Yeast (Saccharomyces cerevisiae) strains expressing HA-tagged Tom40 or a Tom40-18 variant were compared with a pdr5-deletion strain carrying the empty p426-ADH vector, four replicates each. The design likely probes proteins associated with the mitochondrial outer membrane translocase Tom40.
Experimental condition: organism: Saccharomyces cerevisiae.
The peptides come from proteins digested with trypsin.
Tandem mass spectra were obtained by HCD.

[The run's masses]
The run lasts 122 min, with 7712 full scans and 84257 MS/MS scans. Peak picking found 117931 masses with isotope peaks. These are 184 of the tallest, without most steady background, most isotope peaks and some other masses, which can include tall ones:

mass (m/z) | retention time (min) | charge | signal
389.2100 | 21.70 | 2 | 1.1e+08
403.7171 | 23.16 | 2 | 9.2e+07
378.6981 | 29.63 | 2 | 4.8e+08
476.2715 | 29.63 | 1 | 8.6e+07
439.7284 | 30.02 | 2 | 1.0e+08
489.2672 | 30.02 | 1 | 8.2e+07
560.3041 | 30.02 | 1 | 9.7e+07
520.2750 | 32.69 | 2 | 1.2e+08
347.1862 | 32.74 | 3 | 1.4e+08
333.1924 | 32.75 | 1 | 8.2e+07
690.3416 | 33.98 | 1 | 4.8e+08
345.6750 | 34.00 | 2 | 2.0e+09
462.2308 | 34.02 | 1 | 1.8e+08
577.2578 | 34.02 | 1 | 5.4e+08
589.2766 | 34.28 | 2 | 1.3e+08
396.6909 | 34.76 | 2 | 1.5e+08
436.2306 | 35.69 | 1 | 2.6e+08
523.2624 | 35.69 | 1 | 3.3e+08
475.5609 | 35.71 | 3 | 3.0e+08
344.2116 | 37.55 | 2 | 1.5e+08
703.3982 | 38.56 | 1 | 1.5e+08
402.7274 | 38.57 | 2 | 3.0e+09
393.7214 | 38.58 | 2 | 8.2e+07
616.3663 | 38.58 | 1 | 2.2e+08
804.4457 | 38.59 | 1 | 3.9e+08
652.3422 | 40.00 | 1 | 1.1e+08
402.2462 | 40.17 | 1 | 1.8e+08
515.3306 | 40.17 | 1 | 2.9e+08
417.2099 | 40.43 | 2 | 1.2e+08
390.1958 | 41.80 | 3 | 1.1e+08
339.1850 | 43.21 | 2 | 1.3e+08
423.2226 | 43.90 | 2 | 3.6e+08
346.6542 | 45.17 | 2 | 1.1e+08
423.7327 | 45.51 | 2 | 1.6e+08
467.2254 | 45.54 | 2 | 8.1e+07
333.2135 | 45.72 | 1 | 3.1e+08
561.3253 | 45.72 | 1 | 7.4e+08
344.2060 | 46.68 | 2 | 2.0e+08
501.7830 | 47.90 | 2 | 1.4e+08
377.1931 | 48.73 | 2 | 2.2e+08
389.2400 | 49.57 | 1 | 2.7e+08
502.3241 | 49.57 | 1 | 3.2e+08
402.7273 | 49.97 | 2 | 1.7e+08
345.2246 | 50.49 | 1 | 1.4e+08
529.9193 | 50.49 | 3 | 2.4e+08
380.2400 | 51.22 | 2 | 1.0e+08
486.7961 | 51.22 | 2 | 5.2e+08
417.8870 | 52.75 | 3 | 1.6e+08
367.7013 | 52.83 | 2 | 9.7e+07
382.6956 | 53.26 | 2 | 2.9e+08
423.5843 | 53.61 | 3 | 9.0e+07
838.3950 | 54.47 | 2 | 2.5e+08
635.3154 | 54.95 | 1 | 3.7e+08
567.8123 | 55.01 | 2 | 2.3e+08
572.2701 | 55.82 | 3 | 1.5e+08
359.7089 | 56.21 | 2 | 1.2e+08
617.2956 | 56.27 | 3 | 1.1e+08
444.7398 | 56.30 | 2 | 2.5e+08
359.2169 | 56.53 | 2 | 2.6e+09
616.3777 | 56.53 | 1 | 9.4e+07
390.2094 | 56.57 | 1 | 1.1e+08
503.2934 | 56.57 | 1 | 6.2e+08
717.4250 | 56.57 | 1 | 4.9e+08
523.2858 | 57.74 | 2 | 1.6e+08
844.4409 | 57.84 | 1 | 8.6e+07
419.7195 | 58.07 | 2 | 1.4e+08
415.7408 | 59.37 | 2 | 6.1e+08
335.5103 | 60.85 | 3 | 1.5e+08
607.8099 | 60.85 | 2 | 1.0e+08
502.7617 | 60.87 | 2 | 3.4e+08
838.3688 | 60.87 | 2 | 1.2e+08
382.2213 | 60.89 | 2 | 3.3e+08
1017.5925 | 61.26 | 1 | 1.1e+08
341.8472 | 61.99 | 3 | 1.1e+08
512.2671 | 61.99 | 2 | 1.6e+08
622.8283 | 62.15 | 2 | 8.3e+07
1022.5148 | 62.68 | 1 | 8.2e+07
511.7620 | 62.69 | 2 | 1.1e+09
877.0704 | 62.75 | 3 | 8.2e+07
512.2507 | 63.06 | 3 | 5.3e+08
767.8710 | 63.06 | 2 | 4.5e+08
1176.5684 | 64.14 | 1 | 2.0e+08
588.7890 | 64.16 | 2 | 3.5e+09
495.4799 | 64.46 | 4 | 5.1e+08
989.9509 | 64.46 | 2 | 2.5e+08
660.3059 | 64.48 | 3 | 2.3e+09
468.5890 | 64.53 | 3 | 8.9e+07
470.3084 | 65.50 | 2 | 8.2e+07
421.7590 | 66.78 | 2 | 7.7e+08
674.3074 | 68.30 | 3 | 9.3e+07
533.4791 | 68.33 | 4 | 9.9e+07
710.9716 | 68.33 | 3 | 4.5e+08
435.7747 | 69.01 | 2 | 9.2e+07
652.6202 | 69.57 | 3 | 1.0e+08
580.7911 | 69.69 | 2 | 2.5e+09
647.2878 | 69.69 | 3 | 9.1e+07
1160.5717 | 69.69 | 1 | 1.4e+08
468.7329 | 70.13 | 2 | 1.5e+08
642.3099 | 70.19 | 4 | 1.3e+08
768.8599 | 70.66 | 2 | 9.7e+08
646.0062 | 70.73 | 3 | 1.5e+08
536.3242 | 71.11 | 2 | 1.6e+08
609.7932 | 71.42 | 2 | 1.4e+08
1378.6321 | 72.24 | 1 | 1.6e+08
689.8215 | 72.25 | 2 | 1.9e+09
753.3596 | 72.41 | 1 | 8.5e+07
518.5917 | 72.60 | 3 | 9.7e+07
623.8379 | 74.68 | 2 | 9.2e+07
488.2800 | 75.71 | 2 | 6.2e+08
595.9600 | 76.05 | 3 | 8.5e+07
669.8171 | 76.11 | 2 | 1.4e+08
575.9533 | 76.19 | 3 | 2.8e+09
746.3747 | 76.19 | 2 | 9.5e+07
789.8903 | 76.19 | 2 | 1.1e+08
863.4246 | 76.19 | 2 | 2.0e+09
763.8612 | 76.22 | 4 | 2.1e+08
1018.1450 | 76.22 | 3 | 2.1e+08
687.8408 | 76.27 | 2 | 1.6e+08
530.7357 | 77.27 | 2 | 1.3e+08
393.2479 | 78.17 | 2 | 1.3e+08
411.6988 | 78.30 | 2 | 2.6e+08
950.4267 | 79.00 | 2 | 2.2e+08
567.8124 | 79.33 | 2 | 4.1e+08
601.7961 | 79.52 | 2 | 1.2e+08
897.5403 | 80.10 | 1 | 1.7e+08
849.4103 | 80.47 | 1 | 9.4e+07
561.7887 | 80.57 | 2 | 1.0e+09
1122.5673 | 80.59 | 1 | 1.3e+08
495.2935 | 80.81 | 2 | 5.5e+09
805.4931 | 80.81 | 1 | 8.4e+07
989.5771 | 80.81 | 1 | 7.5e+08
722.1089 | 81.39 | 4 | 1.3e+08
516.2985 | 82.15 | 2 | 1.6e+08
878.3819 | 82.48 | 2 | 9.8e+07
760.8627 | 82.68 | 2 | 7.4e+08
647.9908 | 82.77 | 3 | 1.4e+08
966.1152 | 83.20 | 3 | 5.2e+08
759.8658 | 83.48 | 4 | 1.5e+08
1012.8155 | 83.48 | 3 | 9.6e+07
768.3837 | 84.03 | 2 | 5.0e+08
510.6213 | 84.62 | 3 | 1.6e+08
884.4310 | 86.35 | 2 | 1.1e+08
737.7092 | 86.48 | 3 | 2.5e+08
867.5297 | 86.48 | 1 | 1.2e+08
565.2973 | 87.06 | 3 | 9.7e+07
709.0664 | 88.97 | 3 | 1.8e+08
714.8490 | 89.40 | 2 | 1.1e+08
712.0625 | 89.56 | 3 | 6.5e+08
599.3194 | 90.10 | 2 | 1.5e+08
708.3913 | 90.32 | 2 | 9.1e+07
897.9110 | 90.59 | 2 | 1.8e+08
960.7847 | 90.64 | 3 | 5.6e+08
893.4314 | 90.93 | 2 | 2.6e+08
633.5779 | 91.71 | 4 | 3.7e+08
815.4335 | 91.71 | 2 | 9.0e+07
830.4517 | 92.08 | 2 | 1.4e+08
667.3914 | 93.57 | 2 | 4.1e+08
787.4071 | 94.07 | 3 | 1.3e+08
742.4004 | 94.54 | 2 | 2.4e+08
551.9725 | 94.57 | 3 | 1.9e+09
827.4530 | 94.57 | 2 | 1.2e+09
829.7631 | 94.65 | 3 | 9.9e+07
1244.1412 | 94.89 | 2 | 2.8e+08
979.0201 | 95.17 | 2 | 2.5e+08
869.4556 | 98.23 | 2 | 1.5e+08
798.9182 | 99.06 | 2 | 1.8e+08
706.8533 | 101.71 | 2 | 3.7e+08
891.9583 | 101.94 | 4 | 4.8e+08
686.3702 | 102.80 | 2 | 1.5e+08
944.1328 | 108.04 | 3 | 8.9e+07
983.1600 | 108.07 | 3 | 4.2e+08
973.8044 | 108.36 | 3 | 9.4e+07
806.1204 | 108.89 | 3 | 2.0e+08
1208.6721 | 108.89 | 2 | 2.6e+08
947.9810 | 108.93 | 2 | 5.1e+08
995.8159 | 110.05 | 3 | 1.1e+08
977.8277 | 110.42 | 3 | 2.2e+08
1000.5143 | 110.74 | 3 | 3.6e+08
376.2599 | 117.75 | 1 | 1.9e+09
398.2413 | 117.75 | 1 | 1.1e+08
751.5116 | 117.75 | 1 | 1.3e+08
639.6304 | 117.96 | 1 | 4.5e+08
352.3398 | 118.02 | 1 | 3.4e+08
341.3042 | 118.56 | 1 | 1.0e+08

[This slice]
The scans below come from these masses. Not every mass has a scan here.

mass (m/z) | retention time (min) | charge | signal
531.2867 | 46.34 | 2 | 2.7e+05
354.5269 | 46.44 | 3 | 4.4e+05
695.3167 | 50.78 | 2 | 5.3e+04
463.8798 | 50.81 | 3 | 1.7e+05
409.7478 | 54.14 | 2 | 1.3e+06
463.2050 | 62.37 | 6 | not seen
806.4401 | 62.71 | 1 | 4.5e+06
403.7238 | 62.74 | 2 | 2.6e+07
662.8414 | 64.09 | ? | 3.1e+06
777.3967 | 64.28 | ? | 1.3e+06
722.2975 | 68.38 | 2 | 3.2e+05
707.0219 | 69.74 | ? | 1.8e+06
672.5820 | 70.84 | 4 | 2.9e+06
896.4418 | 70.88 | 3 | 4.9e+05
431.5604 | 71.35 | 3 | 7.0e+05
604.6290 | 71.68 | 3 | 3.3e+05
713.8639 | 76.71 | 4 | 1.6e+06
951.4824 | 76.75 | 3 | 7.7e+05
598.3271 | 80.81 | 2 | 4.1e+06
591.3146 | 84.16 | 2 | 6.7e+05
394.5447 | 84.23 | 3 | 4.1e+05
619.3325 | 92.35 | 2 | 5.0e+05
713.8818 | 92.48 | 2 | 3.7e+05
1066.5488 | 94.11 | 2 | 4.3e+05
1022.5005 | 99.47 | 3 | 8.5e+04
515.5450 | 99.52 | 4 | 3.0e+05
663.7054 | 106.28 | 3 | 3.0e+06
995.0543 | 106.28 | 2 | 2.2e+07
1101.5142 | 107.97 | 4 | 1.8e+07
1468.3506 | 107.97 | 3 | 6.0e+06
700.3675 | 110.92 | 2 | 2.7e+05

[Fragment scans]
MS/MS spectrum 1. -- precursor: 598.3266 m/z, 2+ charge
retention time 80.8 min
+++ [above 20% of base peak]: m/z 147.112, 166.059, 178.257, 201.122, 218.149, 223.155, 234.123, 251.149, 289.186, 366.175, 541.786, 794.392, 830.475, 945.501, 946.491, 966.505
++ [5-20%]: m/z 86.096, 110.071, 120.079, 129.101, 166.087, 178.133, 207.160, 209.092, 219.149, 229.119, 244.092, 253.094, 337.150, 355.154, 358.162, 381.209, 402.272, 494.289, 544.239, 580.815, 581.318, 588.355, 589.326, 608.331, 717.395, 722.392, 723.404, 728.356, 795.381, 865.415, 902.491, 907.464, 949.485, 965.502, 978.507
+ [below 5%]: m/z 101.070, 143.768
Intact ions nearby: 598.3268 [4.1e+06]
Explained peaks: {"y8": 945.501, "y9++": 541.786, "b2": 251.149, "y2-NH3": 201.122, "y2": 218.149, "y3": 289.186, "b6": 794.392, "y1": 147.112, "y7": 830.475, "a2": 223.155, "b3": 366.175, "b7": 907.464, "y1-H2O": 129.101, "y5": 588.355, "int DL": 229.119, "int DLEW": 544.239, "int HD": 253.094, "b8": 978.507, "y6": 717.395, "imm. L/I": 86.096, "imm. H": 110.071, "y4": 402.272, "int DLE": 358.162, "prec-H2O++": 589.326}
Call: LHDLEWIAAK
ID confidence: 99%

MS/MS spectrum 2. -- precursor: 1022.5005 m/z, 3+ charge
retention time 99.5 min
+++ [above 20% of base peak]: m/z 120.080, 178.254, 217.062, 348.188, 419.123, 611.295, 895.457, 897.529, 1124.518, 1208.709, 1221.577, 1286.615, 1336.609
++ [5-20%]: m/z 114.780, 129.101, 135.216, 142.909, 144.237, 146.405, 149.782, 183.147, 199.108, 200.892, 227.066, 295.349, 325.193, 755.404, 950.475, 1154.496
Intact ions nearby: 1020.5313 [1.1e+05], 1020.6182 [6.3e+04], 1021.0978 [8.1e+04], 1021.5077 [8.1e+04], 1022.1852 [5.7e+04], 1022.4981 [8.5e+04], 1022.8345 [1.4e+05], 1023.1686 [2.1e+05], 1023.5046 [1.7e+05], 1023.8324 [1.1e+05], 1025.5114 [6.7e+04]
Explained peaks: {"y11": 1221.577, "y11++": 611.295, "y12": 1336.609, "b1": 217.062, "imm. F": 120.080, "y10": 1124.518, "b3": 419.123, "y3": 348.188, "b11-H2O": 1154.496, "y9": 950.475, "y1-H2O": 129.101, "int PT": 199.108}
Call: [+42.0106]-C[+71.0371]DSPATTGKPTILFIADPC[+71.0371]ETSATLNSK
ID confidence: 90%

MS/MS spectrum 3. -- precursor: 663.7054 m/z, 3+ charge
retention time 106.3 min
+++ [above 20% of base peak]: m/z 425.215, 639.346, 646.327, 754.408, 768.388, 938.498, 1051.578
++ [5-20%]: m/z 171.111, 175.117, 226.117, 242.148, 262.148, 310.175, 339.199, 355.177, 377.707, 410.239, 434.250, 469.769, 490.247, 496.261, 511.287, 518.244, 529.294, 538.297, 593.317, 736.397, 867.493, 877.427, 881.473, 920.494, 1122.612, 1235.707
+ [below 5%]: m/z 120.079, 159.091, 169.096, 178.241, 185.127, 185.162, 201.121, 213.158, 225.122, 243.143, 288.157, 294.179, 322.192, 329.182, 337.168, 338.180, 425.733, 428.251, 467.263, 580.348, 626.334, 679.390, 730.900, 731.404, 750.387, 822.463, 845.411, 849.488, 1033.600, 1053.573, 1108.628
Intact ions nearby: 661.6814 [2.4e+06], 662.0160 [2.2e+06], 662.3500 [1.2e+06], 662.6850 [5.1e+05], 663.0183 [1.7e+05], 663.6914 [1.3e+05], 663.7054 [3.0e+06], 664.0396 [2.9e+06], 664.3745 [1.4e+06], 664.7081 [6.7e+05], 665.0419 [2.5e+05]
Explained peaks: {"y8": 938.498, "y9": 1051.578, "y6": 768.388, "y5": 639.346, "b7": 754.408, "y3": 425.215, "b2": 242.148, "y7": 881.473, "y10": 1122.612, "int PQ": 226.117, "y4": 538.297, "y8-H2O": 920.494, "b5-H2O": 511.287, "b4-H2O": 410.239, "b5": 529.294, "b8": 867.493, "y2": 262.148, "y11": 1235.707, "b7-H2O": 736.397, "int LG": 171.111, "y1": 175.117, "b4": 428.251, "int PQLALG": 580.348, "b11": 1108.628, "int VT": 201.121, "b8-H2O": 849.488, "y6-H2O": 750.387, "b2-NH3": 225.122, "y13++ 13C": 731.404, "y13++": 730.900, "int LA": 185.127, "b3": 329.182, "y15-NH3++": 822.463, "int SVT": 288.157, "b10-H2O": 1033.600}
Call: LQSVTPQLALGLETLYSR
ID confidence: 99%

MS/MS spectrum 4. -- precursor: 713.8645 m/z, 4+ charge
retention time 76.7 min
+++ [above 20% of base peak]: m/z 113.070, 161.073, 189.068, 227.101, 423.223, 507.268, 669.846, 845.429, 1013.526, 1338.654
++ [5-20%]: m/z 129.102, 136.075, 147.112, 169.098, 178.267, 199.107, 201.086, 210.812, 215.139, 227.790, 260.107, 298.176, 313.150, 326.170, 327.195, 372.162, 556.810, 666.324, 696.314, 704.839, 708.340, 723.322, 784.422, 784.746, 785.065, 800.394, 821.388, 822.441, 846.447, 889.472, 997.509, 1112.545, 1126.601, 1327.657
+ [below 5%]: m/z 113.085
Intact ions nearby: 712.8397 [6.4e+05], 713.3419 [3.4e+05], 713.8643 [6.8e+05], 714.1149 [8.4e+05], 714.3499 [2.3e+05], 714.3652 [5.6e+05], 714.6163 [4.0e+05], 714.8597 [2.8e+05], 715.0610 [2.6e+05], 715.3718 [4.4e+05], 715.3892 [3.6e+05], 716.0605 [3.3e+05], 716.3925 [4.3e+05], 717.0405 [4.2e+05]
Explained peaks: {"y9": 1013.526, "y9++": 507.268, "b2": 189.068, "a2": 161.073, "y7": 845.429, "int PE": 227.101, "y12++": 669.846, "y7++": 423.223, "int EVP": 326.170, "int AE": 201.086, "y21+++": 784.422, "y10++": 556.810, "b13++": 708.340, "b3": 260.107, "int PT": 199.107, "y1-H2O": 129.102, "y1": 147.112, "int PA": 169.098}
Call: GMAELNVQESKVEVPEVPAPTKNEEK
ID confidence: 90%

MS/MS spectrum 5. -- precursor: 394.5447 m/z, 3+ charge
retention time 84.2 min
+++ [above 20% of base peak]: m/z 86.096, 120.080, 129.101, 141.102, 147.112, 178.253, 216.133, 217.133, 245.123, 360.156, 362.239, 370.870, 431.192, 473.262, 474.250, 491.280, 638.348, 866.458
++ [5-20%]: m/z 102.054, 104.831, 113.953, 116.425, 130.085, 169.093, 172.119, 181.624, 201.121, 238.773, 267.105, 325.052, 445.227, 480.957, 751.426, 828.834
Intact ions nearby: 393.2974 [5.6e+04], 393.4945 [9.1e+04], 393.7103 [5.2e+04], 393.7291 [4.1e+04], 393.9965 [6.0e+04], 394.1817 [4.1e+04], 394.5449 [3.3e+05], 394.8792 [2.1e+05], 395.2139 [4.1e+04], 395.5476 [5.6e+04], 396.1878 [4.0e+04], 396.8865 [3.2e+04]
Explained peaks: {"imm. F": 120.080, "int PFD": 360.156, "y1-H2O": 129.101, "y4": 491.280, "y3": 362.239, "imm. L/I": 86.096, "int SK": 216.133, "y7": 866.458, "y5": 638.348, "a2": 141.102, "b4": 431.192, "y1": 147.112, "y4-NH3": 474.250, "y3++": 181.624, "y6": 751.426, "y1-NH3": 130.085, "imm. E": 102.054}
Call: APFDLFESKK
ID confidence: 99%

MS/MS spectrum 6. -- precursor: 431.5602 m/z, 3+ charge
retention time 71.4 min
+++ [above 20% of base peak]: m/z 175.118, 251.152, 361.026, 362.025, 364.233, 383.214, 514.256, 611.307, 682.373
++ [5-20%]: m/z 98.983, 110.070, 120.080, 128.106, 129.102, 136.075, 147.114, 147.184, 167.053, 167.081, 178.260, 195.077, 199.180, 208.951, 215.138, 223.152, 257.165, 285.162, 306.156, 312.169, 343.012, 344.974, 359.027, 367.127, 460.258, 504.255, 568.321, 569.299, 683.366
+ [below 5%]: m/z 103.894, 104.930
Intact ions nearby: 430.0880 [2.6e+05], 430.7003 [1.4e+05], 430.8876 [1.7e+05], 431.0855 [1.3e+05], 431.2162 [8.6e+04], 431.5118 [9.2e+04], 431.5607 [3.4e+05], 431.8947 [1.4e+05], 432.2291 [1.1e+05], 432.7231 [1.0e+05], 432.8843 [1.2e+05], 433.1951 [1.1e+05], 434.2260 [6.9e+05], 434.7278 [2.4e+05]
Explained peaks: {"y3": 383.214, "y1": 175.118, "b6": 682.373, "y4": 514.256, "y5": 611.307, "b3": 364.233, "b2": 251.152, "imm. F": 120.080, "y5++": 306.156, "imm. H": 110.070, "b5": 568.321, "a2": 223.152}
Call: HLIFGNPMAHR
ID confidence: 99%

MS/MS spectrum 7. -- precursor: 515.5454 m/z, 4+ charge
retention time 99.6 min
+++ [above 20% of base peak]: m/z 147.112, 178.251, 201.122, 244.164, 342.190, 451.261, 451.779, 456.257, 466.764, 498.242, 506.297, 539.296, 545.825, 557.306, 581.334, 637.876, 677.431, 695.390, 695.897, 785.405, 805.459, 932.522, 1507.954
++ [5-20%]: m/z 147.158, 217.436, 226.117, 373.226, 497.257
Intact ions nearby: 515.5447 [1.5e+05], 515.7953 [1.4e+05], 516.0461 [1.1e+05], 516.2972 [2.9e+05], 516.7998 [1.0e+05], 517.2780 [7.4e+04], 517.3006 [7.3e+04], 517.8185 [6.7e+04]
Explained peaks: {"y9++": 581.334, "y11++ 13C": 695.897, "b7": 785.405, "y11++": 695.390, "b5": 557.306, "y2": 244.164, "y8++": 545.825, "b5-H2O": 539.296, "b4": 456.257, "y10++": 637.876, "y1": 147.112}
Call: ERGITIDIALWK[Trimethyl]FETPK
ID confidence: 80%

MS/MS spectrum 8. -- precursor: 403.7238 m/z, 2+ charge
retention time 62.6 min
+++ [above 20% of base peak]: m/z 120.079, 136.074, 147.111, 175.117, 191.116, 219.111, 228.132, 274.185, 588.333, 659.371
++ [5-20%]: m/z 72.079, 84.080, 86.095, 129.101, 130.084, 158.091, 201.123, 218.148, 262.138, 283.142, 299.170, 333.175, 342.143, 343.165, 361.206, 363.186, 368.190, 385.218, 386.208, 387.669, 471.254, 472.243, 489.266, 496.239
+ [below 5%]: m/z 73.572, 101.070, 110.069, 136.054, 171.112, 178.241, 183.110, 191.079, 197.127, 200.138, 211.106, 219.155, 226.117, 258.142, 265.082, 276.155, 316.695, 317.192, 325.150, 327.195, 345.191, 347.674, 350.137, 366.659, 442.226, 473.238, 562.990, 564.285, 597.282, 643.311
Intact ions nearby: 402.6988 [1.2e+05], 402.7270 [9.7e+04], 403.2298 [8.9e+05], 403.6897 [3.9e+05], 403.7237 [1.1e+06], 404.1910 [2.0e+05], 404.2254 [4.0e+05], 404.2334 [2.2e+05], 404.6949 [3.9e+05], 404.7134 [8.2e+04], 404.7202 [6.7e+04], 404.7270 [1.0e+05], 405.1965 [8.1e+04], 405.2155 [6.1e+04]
Explained peaks: {"imm. F": 120.079, "a2": 191.116, "y5": 588.333, "y6": 659.371, "b2": 219.111, "y1": 147.111, "int VQ": 228.132, "y3": 361.206, "y2": 262.138, "y4-NH3": 472.243, "y1-H2O": 129.101, "int AVQ": 299.170, "y4": 489.266, "y1-NH3": 130.084, "y4-H2O": 471.254, "imm. K-NH3": 84.080, "imm. V": 72.079, "imm. Q": 101.070, "b6-NH3": 643.311, "int AV": 171.112, "int VQ-CO": 200.138, "int VQVD": 442.226}
Call: FAVQVDK
ID confidence: 99%

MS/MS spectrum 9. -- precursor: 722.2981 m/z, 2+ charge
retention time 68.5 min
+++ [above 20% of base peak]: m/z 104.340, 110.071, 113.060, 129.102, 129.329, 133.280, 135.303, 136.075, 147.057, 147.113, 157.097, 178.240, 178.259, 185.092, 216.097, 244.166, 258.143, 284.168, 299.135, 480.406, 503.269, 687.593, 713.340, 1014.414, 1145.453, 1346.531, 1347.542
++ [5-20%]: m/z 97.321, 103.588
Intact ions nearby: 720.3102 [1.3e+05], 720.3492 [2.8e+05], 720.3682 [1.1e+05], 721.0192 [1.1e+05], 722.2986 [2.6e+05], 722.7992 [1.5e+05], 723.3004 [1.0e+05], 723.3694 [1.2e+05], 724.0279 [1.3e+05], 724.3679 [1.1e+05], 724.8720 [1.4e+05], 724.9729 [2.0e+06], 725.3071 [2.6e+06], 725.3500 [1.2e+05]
Explained peaks: {"y9": 1014.414, "y12 13C": 1347.542, "y1": 147.113, "y12": 1346.531, "a2": 157.097, "b3": 299.135, "b2": 185.092, "y1-H2O": 129.102, "y10": 1145.453}
Call: PSNMDDNTSGFMK
ID confidence: 90%

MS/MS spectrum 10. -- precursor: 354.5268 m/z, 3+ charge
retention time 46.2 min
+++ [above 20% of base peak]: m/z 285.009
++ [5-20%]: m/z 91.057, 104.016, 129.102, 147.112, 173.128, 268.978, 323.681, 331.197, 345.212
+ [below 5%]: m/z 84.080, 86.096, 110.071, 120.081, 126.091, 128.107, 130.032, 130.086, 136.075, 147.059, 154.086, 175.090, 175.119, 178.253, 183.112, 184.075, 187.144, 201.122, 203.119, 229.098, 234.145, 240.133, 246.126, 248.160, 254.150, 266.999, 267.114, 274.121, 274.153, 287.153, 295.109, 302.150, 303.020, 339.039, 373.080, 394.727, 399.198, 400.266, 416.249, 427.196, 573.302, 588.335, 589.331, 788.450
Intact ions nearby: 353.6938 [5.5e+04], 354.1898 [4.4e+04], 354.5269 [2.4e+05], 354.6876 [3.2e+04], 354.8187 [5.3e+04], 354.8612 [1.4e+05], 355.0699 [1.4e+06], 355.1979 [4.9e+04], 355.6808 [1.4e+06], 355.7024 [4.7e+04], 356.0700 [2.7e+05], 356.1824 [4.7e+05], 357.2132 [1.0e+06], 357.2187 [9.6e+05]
Explained peaks: {"y1-H2O": 129.102, "y1": 147.112, "y3": 331.197, "y1-NH3": 130.086, "imm. L/I": 86.096, "imm. K-NH3": 84.080, "y5": 588.335, "y7": 788.450, "a2": 246.126, "y2": 234.145, "y7++": 394.727, "b2": 274.121, "a1": 147.059}
Call: C[+71.0371]VSIEKPSK
ID confidence: 90%

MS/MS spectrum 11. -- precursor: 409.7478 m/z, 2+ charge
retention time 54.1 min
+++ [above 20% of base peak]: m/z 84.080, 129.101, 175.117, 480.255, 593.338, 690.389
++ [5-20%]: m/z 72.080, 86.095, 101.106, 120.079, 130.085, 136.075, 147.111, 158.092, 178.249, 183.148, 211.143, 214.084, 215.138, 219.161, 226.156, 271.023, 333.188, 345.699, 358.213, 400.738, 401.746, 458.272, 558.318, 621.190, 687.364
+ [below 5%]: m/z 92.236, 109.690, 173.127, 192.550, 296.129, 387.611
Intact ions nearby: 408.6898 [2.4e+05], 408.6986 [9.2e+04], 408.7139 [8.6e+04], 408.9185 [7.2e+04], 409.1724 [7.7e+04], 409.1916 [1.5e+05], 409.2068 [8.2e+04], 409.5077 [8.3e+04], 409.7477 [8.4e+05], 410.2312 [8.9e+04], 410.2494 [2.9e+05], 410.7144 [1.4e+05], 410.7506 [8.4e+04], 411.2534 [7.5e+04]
Explained peaks: {"y6": 690.389, "imm. K-NH3": 84.080, "y4": 480.255, "y5": 593.338, "y1": 175.117, "imm. L/I": 86.095, "y6++": 345.699, "int PL-CO": 183.148, "imm. F": 120.079, "prec-H2O++": 400.738, "int PL": 211.143, "y3": 333.188, "a1": 101.106, "b2": 226.156, "y1-NH3": 158.092, "int PLF": 358.213}
Call: KPLFASR
ID confidence: 99%

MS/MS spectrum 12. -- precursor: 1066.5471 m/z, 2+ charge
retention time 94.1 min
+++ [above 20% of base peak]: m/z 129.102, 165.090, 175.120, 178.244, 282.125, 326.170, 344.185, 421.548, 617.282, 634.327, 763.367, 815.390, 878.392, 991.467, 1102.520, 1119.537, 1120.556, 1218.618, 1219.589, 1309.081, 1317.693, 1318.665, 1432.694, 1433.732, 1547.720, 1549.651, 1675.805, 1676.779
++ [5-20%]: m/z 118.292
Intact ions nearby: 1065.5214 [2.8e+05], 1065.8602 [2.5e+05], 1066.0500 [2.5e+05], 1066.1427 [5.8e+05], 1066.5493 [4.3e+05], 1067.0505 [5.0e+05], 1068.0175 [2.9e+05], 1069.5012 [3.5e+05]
Explained peaks: {"y5": 634.327, "y9": 1119.537, "y10": 1218.618, "y13": 1547.720, "y6": 763.367, "b3": 344.185, "b3-H2O": 326.170, "y12": 1432.694, "y14": 1675.805, "y7": 878.392, "y8": 991.467, "y11": 1317.693, "y9-NH3": 1102.520, "y1": 175.120}
Call: LTEIKDDVVQLDEPQFSR
ID confidence: 99%

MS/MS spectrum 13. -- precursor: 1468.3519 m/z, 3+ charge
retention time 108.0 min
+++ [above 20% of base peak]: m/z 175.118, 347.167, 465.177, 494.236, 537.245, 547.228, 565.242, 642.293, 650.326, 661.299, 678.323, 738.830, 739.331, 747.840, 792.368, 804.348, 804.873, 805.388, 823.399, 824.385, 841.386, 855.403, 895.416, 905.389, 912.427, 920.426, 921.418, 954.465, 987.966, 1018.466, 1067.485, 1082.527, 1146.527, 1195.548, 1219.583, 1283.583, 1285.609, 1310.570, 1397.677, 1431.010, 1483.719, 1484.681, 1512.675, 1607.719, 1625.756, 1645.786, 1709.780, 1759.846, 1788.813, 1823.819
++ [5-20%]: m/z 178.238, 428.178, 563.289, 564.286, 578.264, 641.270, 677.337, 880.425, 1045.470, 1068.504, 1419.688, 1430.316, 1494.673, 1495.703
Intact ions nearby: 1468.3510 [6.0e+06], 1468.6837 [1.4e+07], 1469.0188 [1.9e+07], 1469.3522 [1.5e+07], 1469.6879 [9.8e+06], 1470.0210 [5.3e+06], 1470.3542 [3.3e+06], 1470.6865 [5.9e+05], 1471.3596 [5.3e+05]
Explained peaks: {"y14++": 855.403, "y14": 1709.780, "y10": 1283.583, "y7": 905.389, "b6": 678.323, "int YWD": 465.177, "y9": 1146.527, "y8": 1018.466, "y10-CH4SO": 1219.583, "b5": 565.242, "b14": 1625.756, "b10": 1195.548, "b13-H2O++": 747.840, "b9": 1067.485, "y10++": 642.293, "y7-CH4SO": 841.386, "y1": 175.118, "y6": 804.348, "y14-CH4SO++": 823.399, "b8": 920.426, "y9-CH4SO": 1082.527, "y8-CH4SO": 954.465, "y15++": 912.427, "b7": 792.368, "b11": 1310.570, "y15": 1823.819, "b14-NH3++": 804.873, "y4": 494.236, "y12": 1483.719, "a6": 650.326, "b15": 1788.813, "b5-H2O": 547.228, "y15-CH4SO": 1759.846, "y3": 347.167, "a5": 537.245, "b14-H2O": 1607.719, "b16++": 987.966, "a13": 1484.681, "b13": 1512.675, "b6-NH3": 661.299, "int PQSHLN": 677.337, "y15-CH4SO++": 880.425, "int TIYW": 564.286, "b25-NH3++": 1495.703, "b17++": 1045.470, "int IYWD": 578.264, "y5": 641.270, "b13-H2O": 1494.673, "b4": 428.178}
Call: DPQSHLNQFQDTTIYWDYLTLNPESIHQITYM[Oxidation]FGDR
ID confidence: 99%

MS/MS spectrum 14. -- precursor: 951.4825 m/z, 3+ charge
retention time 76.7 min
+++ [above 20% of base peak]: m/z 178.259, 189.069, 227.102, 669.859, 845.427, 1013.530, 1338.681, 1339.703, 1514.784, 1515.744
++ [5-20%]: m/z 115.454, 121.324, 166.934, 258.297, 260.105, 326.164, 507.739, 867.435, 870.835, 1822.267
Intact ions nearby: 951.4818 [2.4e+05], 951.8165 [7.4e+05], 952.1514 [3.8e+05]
The same neutral mass as scan 4, in a different charge state and at about the same time. Recurring here: scan 4's b2, b3, y7, y9 and y12++.
Explained peaks: {"y9": 1013.530, "y12": 1338.681, "y7": 845.427, "int PE": 227.102, "y12++": 669.859, "b2": 189.069, "b3": 260.105}
Call: GMAELNVQESKVEVPEVPAPTKNEEK
ID confidence: 60%

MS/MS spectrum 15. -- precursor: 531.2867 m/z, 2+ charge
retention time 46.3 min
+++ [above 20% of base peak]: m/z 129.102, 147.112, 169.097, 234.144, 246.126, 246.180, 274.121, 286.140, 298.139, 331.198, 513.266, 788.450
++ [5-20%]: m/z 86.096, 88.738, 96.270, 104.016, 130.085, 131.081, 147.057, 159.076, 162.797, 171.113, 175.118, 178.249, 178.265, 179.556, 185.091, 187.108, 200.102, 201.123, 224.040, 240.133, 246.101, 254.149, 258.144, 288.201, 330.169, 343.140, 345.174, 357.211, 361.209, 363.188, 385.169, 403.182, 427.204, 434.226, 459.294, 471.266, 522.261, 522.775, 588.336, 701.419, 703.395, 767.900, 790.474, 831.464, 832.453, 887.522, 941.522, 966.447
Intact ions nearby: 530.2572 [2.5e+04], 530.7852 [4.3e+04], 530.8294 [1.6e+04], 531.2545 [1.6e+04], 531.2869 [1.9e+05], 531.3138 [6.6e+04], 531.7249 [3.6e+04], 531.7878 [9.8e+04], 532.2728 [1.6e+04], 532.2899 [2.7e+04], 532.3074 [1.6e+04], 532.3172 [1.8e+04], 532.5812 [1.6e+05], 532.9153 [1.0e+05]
The same neutral mass as scan 10, at another charge and at about the same time. Shared peaks include scan 10's b2, y1, y2, y3, y5 and y7.
Explained peaks: {"y7": 788.450, "a2": 246.126, "y1-H2O": 129.102, "b2": 274.121, "y2": 234.144, "y1": 147.112, "int VS-H2O": 169.097, "y3": 331.198, "y6": 701.419, "int EK-H2O": 240.133, "prec-NH3++": 522.775, "y4": 459.294, "y8": 887.522, "a1": 147.057, "int SIE": 330.169, "imm. L/I": 86.096, "int EK": 258.144, "int SI": 201.123, "y5": 588.336, "b3-H2O": 343.140, "y1-NH3": 130.085, "int VS": 187.108, "int PS": 185.091}
Call: C[+71.0371]VSIEKPSK
ID confidence: 90%

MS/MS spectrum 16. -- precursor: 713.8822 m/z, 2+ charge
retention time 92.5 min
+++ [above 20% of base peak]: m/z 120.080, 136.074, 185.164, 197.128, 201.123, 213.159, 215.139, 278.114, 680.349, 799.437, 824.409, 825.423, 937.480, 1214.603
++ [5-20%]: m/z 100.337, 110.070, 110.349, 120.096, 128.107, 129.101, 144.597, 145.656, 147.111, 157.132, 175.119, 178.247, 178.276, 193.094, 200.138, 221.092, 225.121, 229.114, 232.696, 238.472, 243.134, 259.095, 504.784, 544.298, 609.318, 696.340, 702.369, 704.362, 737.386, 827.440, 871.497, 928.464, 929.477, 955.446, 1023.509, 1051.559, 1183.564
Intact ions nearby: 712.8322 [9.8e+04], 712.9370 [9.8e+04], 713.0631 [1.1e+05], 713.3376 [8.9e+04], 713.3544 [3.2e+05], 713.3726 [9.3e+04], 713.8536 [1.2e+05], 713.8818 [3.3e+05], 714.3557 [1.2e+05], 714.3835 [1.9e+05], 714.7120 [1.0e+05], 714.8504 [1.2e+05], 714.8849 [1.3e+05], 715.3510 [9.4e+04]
Explained peaks: {"y7": 824.409, "y10": 1214.603, "imm. F": 120.080, "a2": 185.164, "imm. Y": 136.074, "b2": 213.159, "y8": 937.480, "y6": 737.386, "y1-H2O": 129.101, "y1": 147.111, "y9": 1051.559}
Call: IVYNISSDFQLK
ID confidence: 99%

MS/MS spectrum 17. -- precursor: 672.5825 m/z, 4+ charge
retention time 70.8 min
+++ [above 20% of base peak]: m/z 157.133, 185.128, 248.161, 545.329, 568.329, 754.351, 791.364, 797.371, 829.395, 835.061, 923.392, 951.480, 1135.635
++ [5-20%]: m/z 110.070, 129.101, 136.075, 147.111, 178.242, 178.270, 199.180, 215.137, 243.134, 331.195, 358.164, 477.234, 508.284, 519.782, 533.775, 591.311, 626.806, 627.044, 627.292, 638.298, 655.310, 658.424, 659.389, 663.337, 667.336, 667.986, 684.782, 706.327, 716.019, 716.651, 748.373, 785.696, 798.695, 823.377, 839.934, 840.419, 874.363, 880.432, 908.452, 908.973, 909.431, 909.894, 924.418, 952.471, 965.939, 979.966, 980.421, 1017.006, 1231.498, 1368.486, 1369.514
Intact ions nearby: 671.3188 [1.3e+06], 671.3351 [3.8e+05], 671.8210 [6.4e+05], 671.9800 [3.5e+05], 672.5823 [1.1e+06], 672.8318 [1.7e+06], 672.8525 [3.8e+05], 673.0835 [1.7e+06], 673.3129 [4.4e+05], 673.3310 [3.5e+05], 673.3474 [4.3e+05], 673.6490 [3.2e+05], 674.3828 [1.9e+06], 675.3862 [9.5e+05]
Explained peaks: {"a2": 157.133, "y22+++": 835.061, "y21+++": 797.371, "b2": 185.128, "y11++": 568.329, "y5": 545.329, "y20+++": 754.351, "y11": 1135.635, "y2": 248.161, "int LT": 215.137, "y1": 147.111, "y6": 658.424, "y19+++": 716.019, "int IE": 243.134, "y1-H2O": 129.101, "imm. Y": 136.075, "y16++": 908.452, "y15++": 839.934, "imm. H": 110.070}
Call: ALIEDNSEHDQYHPSGHVIPSLTK
ID confidence: 90%

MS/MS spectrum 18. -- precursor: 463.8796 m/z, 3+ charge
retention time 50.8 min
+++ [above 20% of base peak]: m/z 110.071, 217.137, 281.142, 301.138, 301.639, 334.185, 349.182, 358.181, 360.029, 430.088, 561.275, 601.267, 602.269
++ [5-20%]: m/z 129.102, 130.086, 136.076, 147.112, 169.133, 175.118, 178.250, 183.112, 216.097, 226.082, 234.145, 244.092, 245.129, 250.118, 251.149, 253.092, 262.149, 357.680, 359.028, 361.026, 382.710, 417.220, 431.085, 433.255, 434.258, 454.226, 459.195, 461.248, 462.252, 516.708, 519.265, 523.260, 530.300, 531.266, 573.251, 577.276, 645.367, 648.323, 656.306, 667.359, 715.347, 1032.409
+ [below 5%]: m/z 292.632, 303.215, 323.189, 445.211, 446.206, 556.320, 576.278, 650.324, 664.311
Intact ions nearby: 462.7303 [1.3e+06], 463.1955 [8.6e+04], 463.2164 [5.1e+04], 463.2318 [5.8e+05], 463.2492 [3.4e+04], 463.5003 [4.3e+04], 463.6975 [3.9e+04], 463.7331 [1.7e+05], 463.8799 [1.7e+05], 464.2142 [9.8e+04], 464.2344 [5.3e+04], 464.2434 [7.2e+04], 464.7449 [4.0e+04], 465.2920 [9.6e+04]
Explained peaks: {"imm. H": 110.071, "a2": 217.137, "y1-H2O": 129.102, "y9++": 516.708, "y1": 147.112, "y9": 1032.409, "b2": 245.129, "y10++": 573.251, "y1-NH3": 130.086, "y6": 656.306, "y8++": 459.195}
Call: IMIDC[+71.0371]SHGNSNK
ID confidence: 90%

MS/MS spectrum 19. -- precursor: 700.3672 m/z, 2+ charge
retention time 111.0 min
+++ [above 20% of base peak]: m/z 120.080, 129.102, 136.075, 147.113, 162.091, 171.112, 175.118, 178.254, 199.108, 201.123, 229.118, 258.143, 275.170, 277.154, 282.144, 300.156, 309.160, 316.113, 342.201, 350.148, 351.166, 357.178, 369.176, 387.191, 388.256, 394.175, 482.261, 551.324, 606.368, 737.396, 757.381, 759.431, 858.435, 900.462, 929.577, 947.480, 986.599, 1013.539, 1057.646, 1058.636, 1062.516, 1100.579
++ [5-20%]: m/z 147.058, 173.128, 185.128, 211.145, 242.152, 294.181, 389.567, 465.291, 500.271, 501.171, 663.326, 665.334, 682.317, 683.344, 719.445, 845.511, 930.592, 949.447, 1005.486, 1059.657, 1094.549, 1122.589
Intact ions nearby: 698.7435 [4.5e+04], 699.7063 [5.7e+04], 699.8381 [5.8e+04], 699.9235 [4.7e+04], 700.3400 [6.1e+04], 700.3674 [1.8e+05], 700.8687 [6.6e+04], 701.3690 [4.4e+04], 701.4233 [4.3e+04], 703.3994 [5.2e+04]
Explained peaks: {"y6": 900.462, "b4-H2O": 369.176, "y5": 737.396, "b3-H2O": 282.144, "b5-H2O": 482.261, "b3": 300.156, "y8": 1100.579, "y7": 1013.539, "y2": 275.170, "y1": 147.113, "y2-NH3": 258.143, "y1-H2O": 129.102, "imm. Y": 136.075, "b4": 387.191, "b5": 500.271, "b6": 663.326}
Call: GEISIYLWYQK
ID confidence: 45%
Also possible: GESIIYLWYQK, 30%
These differ by one swap of neighbours.
Probable second peptide in the scan: LDLAGPLLAQLFK, 2+, precursor 699.92. Ions: b2 229.118, y2 294.181, b3 342.201, y6 719.445, y8 929.577, y9 986.599, y10 1057.646

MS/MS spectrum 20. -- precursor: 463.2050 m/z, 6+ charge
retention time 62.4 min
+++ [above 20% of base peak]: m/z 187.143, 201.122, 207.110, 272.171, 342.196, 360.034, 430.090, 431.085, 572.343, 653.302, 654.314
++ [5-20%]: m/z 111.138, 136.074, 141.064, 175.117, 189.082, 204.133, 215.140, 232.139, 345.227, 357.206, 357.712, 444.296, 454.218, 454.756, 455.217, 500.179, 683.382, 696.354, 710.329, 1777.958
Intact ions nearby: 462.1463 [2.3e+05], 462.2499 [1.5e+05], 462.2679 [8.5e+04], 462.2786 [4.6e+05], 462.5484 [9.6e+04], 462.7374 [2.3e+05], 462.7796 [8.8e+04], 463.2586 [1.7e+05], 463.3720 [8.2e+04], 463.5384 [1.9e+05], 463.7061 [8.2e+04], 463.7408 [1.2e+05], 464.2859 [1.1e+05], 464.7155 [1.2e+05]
Explained peaks: no assignments
Call: unknown

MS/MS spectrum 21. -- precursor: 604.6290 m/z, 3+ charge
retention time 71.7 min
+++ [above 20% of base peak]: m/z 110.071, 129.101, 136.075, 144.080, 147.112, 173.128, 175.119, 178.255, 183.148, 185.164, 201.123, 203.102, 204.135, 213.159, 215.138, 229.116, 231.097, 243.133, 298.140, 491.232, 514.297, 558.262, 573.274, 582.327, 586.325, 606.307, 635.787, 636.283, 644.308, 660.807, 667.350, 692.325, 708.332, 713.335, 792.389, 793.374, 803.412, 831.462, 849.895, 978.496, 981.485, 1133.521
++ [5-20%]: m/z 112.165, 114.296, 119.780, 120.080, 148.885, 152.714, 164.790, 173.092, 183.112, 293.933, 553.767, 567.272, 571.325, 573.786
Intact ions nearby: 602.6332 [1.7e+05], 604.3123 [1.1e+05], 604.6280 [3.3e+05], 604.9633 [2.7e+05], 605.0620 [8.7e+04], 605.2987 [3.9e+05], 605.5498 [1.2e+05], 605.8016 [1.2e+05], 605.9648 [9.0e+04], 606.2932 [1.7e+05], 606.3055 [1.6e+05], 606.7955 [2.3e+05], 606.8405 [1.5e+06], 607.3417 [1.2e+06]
Explained peaks: {"y14++": 849.895, "a2": 201.123, "y13++": 792.389, "y1-H2O": 129.101, "imm. Y": 136.075, "y11++": 692.325, "imm. H": 110.071, "b2": 229.116, "y1": 147.112, "y9": 1133.521, "y2": 204.135, "b10++": 573.274, "b3-H2O": 298.140, "y10++": 635.787}
Call: IDSIIHEHEAYWNGK
ID confidence: 99%

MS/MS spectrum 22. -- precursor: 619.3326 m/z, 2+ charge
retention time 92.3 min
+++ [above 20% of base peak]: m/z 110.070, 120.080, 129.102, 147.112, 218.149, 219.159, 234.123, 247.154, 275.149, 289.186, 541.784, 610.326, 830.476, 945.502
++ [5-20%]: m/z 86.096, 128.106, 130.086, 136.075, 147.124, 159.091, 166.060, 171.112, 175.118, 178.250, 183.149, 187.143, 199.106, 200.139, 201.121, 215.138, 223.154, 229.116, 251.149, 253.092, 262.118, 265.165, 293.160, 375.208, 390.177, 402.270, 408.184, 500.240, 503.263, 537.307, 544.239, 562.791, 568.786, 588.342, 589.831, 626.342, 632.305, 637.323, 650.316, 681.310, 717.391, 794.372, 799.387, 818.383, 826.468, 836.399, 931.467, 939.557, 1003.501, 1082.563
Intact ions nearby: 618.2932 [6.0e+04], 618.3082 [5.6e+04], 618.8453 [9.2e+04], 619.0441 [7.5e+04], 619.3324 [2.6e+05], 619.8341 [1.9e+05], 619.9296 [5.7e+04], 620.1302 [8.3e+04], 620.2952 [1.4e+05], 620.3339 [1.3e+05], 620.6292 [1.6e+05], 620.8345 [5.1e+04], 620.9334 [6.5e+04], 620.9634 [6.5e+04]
Against scan 1, the neutral mass is about 42.01 Da heavier. Shared peaks include that scan's y2, y3, y4, y5, y6, y7, y8 and y9++. Shifted by that mass: scan 1's b2 to 293.160, b3 to 408.184, b6 to 836.399.
Explained peaks: {"y8": 945.502, "y9++": 541.784, "prec-H2O++": 610.326, "b2-H2O": 275.149, "y1": 147.112, "y7": 830.476, "y3": 289.186, "imm. H": 110.070, "y1-H2O": 129.102, "y2": 218.149, "imm. L/I": 86.096, "y5": 588.342, "b6-H2O": 818.383, "b6": 836.399, "b2": 293.160, "b3-H2O": 390.177, "int DLEW": 544.239, "b7-H2O": 931.467, "a1": 128.106, "y1-NH3": 130.086, "y6": 717.391, "imm. W": 159.091, "int HD": 253.092, "y2-NH3": 201.121, "y9": 1082.563, "b5": 650.316, "y4": 402.270, "a2": 265.165, "b5-H2O": 632.305, "b4-H2O": 503.263, "y2-H2O": 200.139, "int DL": 229.116, "b3": 408.184}
Call: [Acetyl]-LHDLEWIAAK
ID confidence: 85%

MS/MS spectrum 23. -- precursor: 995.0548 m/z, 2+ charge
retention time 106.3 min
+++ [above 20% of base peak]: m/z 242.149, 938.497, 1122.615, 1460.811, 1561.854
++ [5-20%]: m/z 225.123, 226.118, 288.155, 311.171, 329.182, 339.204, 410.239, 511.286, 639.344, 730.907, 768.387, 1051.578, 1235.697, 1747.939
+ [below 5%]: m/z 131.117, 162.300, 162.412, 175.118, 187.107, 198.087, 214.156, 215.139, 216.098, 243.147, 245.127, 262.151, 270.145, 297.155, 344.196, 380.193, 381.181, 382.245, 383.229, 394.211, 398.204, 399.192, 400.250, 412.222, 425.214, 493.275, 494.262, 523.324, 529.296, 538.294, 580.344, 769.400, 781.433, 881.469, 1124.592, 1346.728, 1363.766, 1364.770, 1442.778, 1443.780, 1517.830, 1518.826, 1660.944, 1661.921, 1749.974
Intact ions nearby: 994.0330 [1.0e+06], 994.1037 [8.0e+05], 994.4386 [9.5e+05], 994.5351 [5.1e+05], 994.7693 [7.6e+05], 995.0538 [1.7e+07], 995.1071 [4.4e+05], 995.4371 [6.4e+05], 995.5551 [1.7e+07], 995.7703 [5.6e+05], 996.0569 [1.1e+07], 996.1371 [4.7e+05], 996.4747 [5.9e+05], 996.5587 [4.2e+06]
Same neutral mass as scan 3, in a different charge state and at about the same time. The peaks in common include scan 3's y5, y6, y7, y8, y9, y10, y11 and y13++.
Explained peaks: {"y13": 1460.811, "b2": 242.149, "y8": 938.497, "y10": 1122.615, "y14": 1561.854, "y9": 1051.578, "b3-H2O": 311.171, "b4-H2O": 410.239, "y11": 1235.697, "b3": 329.182, "y16": 1747.939, "int PQ": 226.118, "y5": 639.344, "int SVT": 288.155, "y6": 768.387, "y13++": 730.907, "b5-H2O": 511.286, "b2-NH3": 225.123, "int PQL": 339.204, "y7": 881.469, "b5": 529.296, "y12 13C": 1364.770, "y3": 425.214, "y15": 1660.944, "y13-NH3": 1443.780, "y2": 262.151, "y12": 1363.766, "int SV": 187.107, "y2-NH3": 245.127, "int SVT-H2O": 270.145, "a2": 214.156, "int QS": 216.098, "int QS-H2O": 198.087, "int TL": 215.139, "y4": 538.294, "y12-NH3": 1346.728, "int PQLAL": 523.324, "y13-H2O": 1442.778, "int PQLALG": 580.344, "y1": 175.118, "y14++": 781.433}
Call: LQSVTPQLALGLETLYSR
ID confidence: 99%

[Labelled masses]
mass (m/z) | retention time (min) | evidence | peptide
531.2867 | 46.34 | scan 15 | C[+71.0371]VSIEKPSK
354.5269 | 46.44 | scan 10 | C[+71.0371]VSIEKPSK
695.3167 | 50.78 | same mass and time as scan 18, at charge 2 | IMIDC[+71.0371]SHGNSNK
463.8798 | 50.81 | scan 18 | IMIDC[+71.0371]SHGNSNK
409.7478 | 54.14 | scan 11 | KPLFASR
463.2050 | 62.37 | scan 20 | unknown
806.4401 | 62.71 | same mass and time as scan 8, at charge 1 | FAVQVDK
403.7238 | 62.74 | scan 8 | FAVQVDK
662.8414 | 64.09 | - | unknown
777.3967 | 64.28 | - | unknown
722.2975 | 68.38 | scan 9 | PSNMDDNTSGFMK
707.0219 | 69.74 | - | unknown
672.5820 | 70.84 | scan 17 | ALIEDNSEHDQYHPSGHVIPSLTK
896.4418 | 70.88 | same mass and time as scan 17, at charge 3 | ALIEDNSEHDQYHPSGHVIPSLTK
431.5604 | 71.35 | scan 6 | HLIFGNPMAHR
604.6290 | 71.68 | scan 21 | IDSIIHEHEAYWNGK
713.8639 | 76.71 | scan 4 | GMAELNVQESKVEVPEVPAPTKNEEK
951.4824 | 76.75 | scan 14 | GMAELNVQESKVEVPEVPAPTKNEEK (uncertain)
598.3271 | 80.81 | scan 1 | LHDLEWIAAK
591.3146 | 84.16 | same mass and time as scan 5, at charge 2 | APFDLFESKK
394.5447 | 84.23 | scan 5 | APFDLFESKK
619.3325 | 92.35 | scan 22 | [Acetyl]-LHDLEWIAAK
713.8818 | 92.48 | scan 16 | IVYNISSDFQLK
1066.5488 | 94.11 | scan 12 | LTEIKDDVVQLDEPQFSR
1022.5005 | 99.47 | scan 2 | [+42.0106]-C[+71.0371]DSPATTGKPTILFIADPC[+71.0371]ETSATLNSK
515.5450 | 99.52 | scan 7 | ERGITIDIALWK[Trimethyl]FETPK (uncertain)
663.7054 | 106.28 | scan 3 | LQSVTPQLALGLETLYSR
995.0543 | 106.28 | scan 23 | LQSVTPQLALGLETLYSR
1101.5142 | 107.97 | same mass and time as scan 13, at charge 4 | DPQSHLNQFQDTTIYWDYLTLNPESIHQITYM[Oxidation]FGDR
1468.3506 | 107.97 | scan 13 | DPQSHLNQFQDTTIYWDYLTLNPESIHQITYM[Oxidation]FGDR
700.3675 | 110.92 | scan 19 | GEISIYLWYQK (only a guess)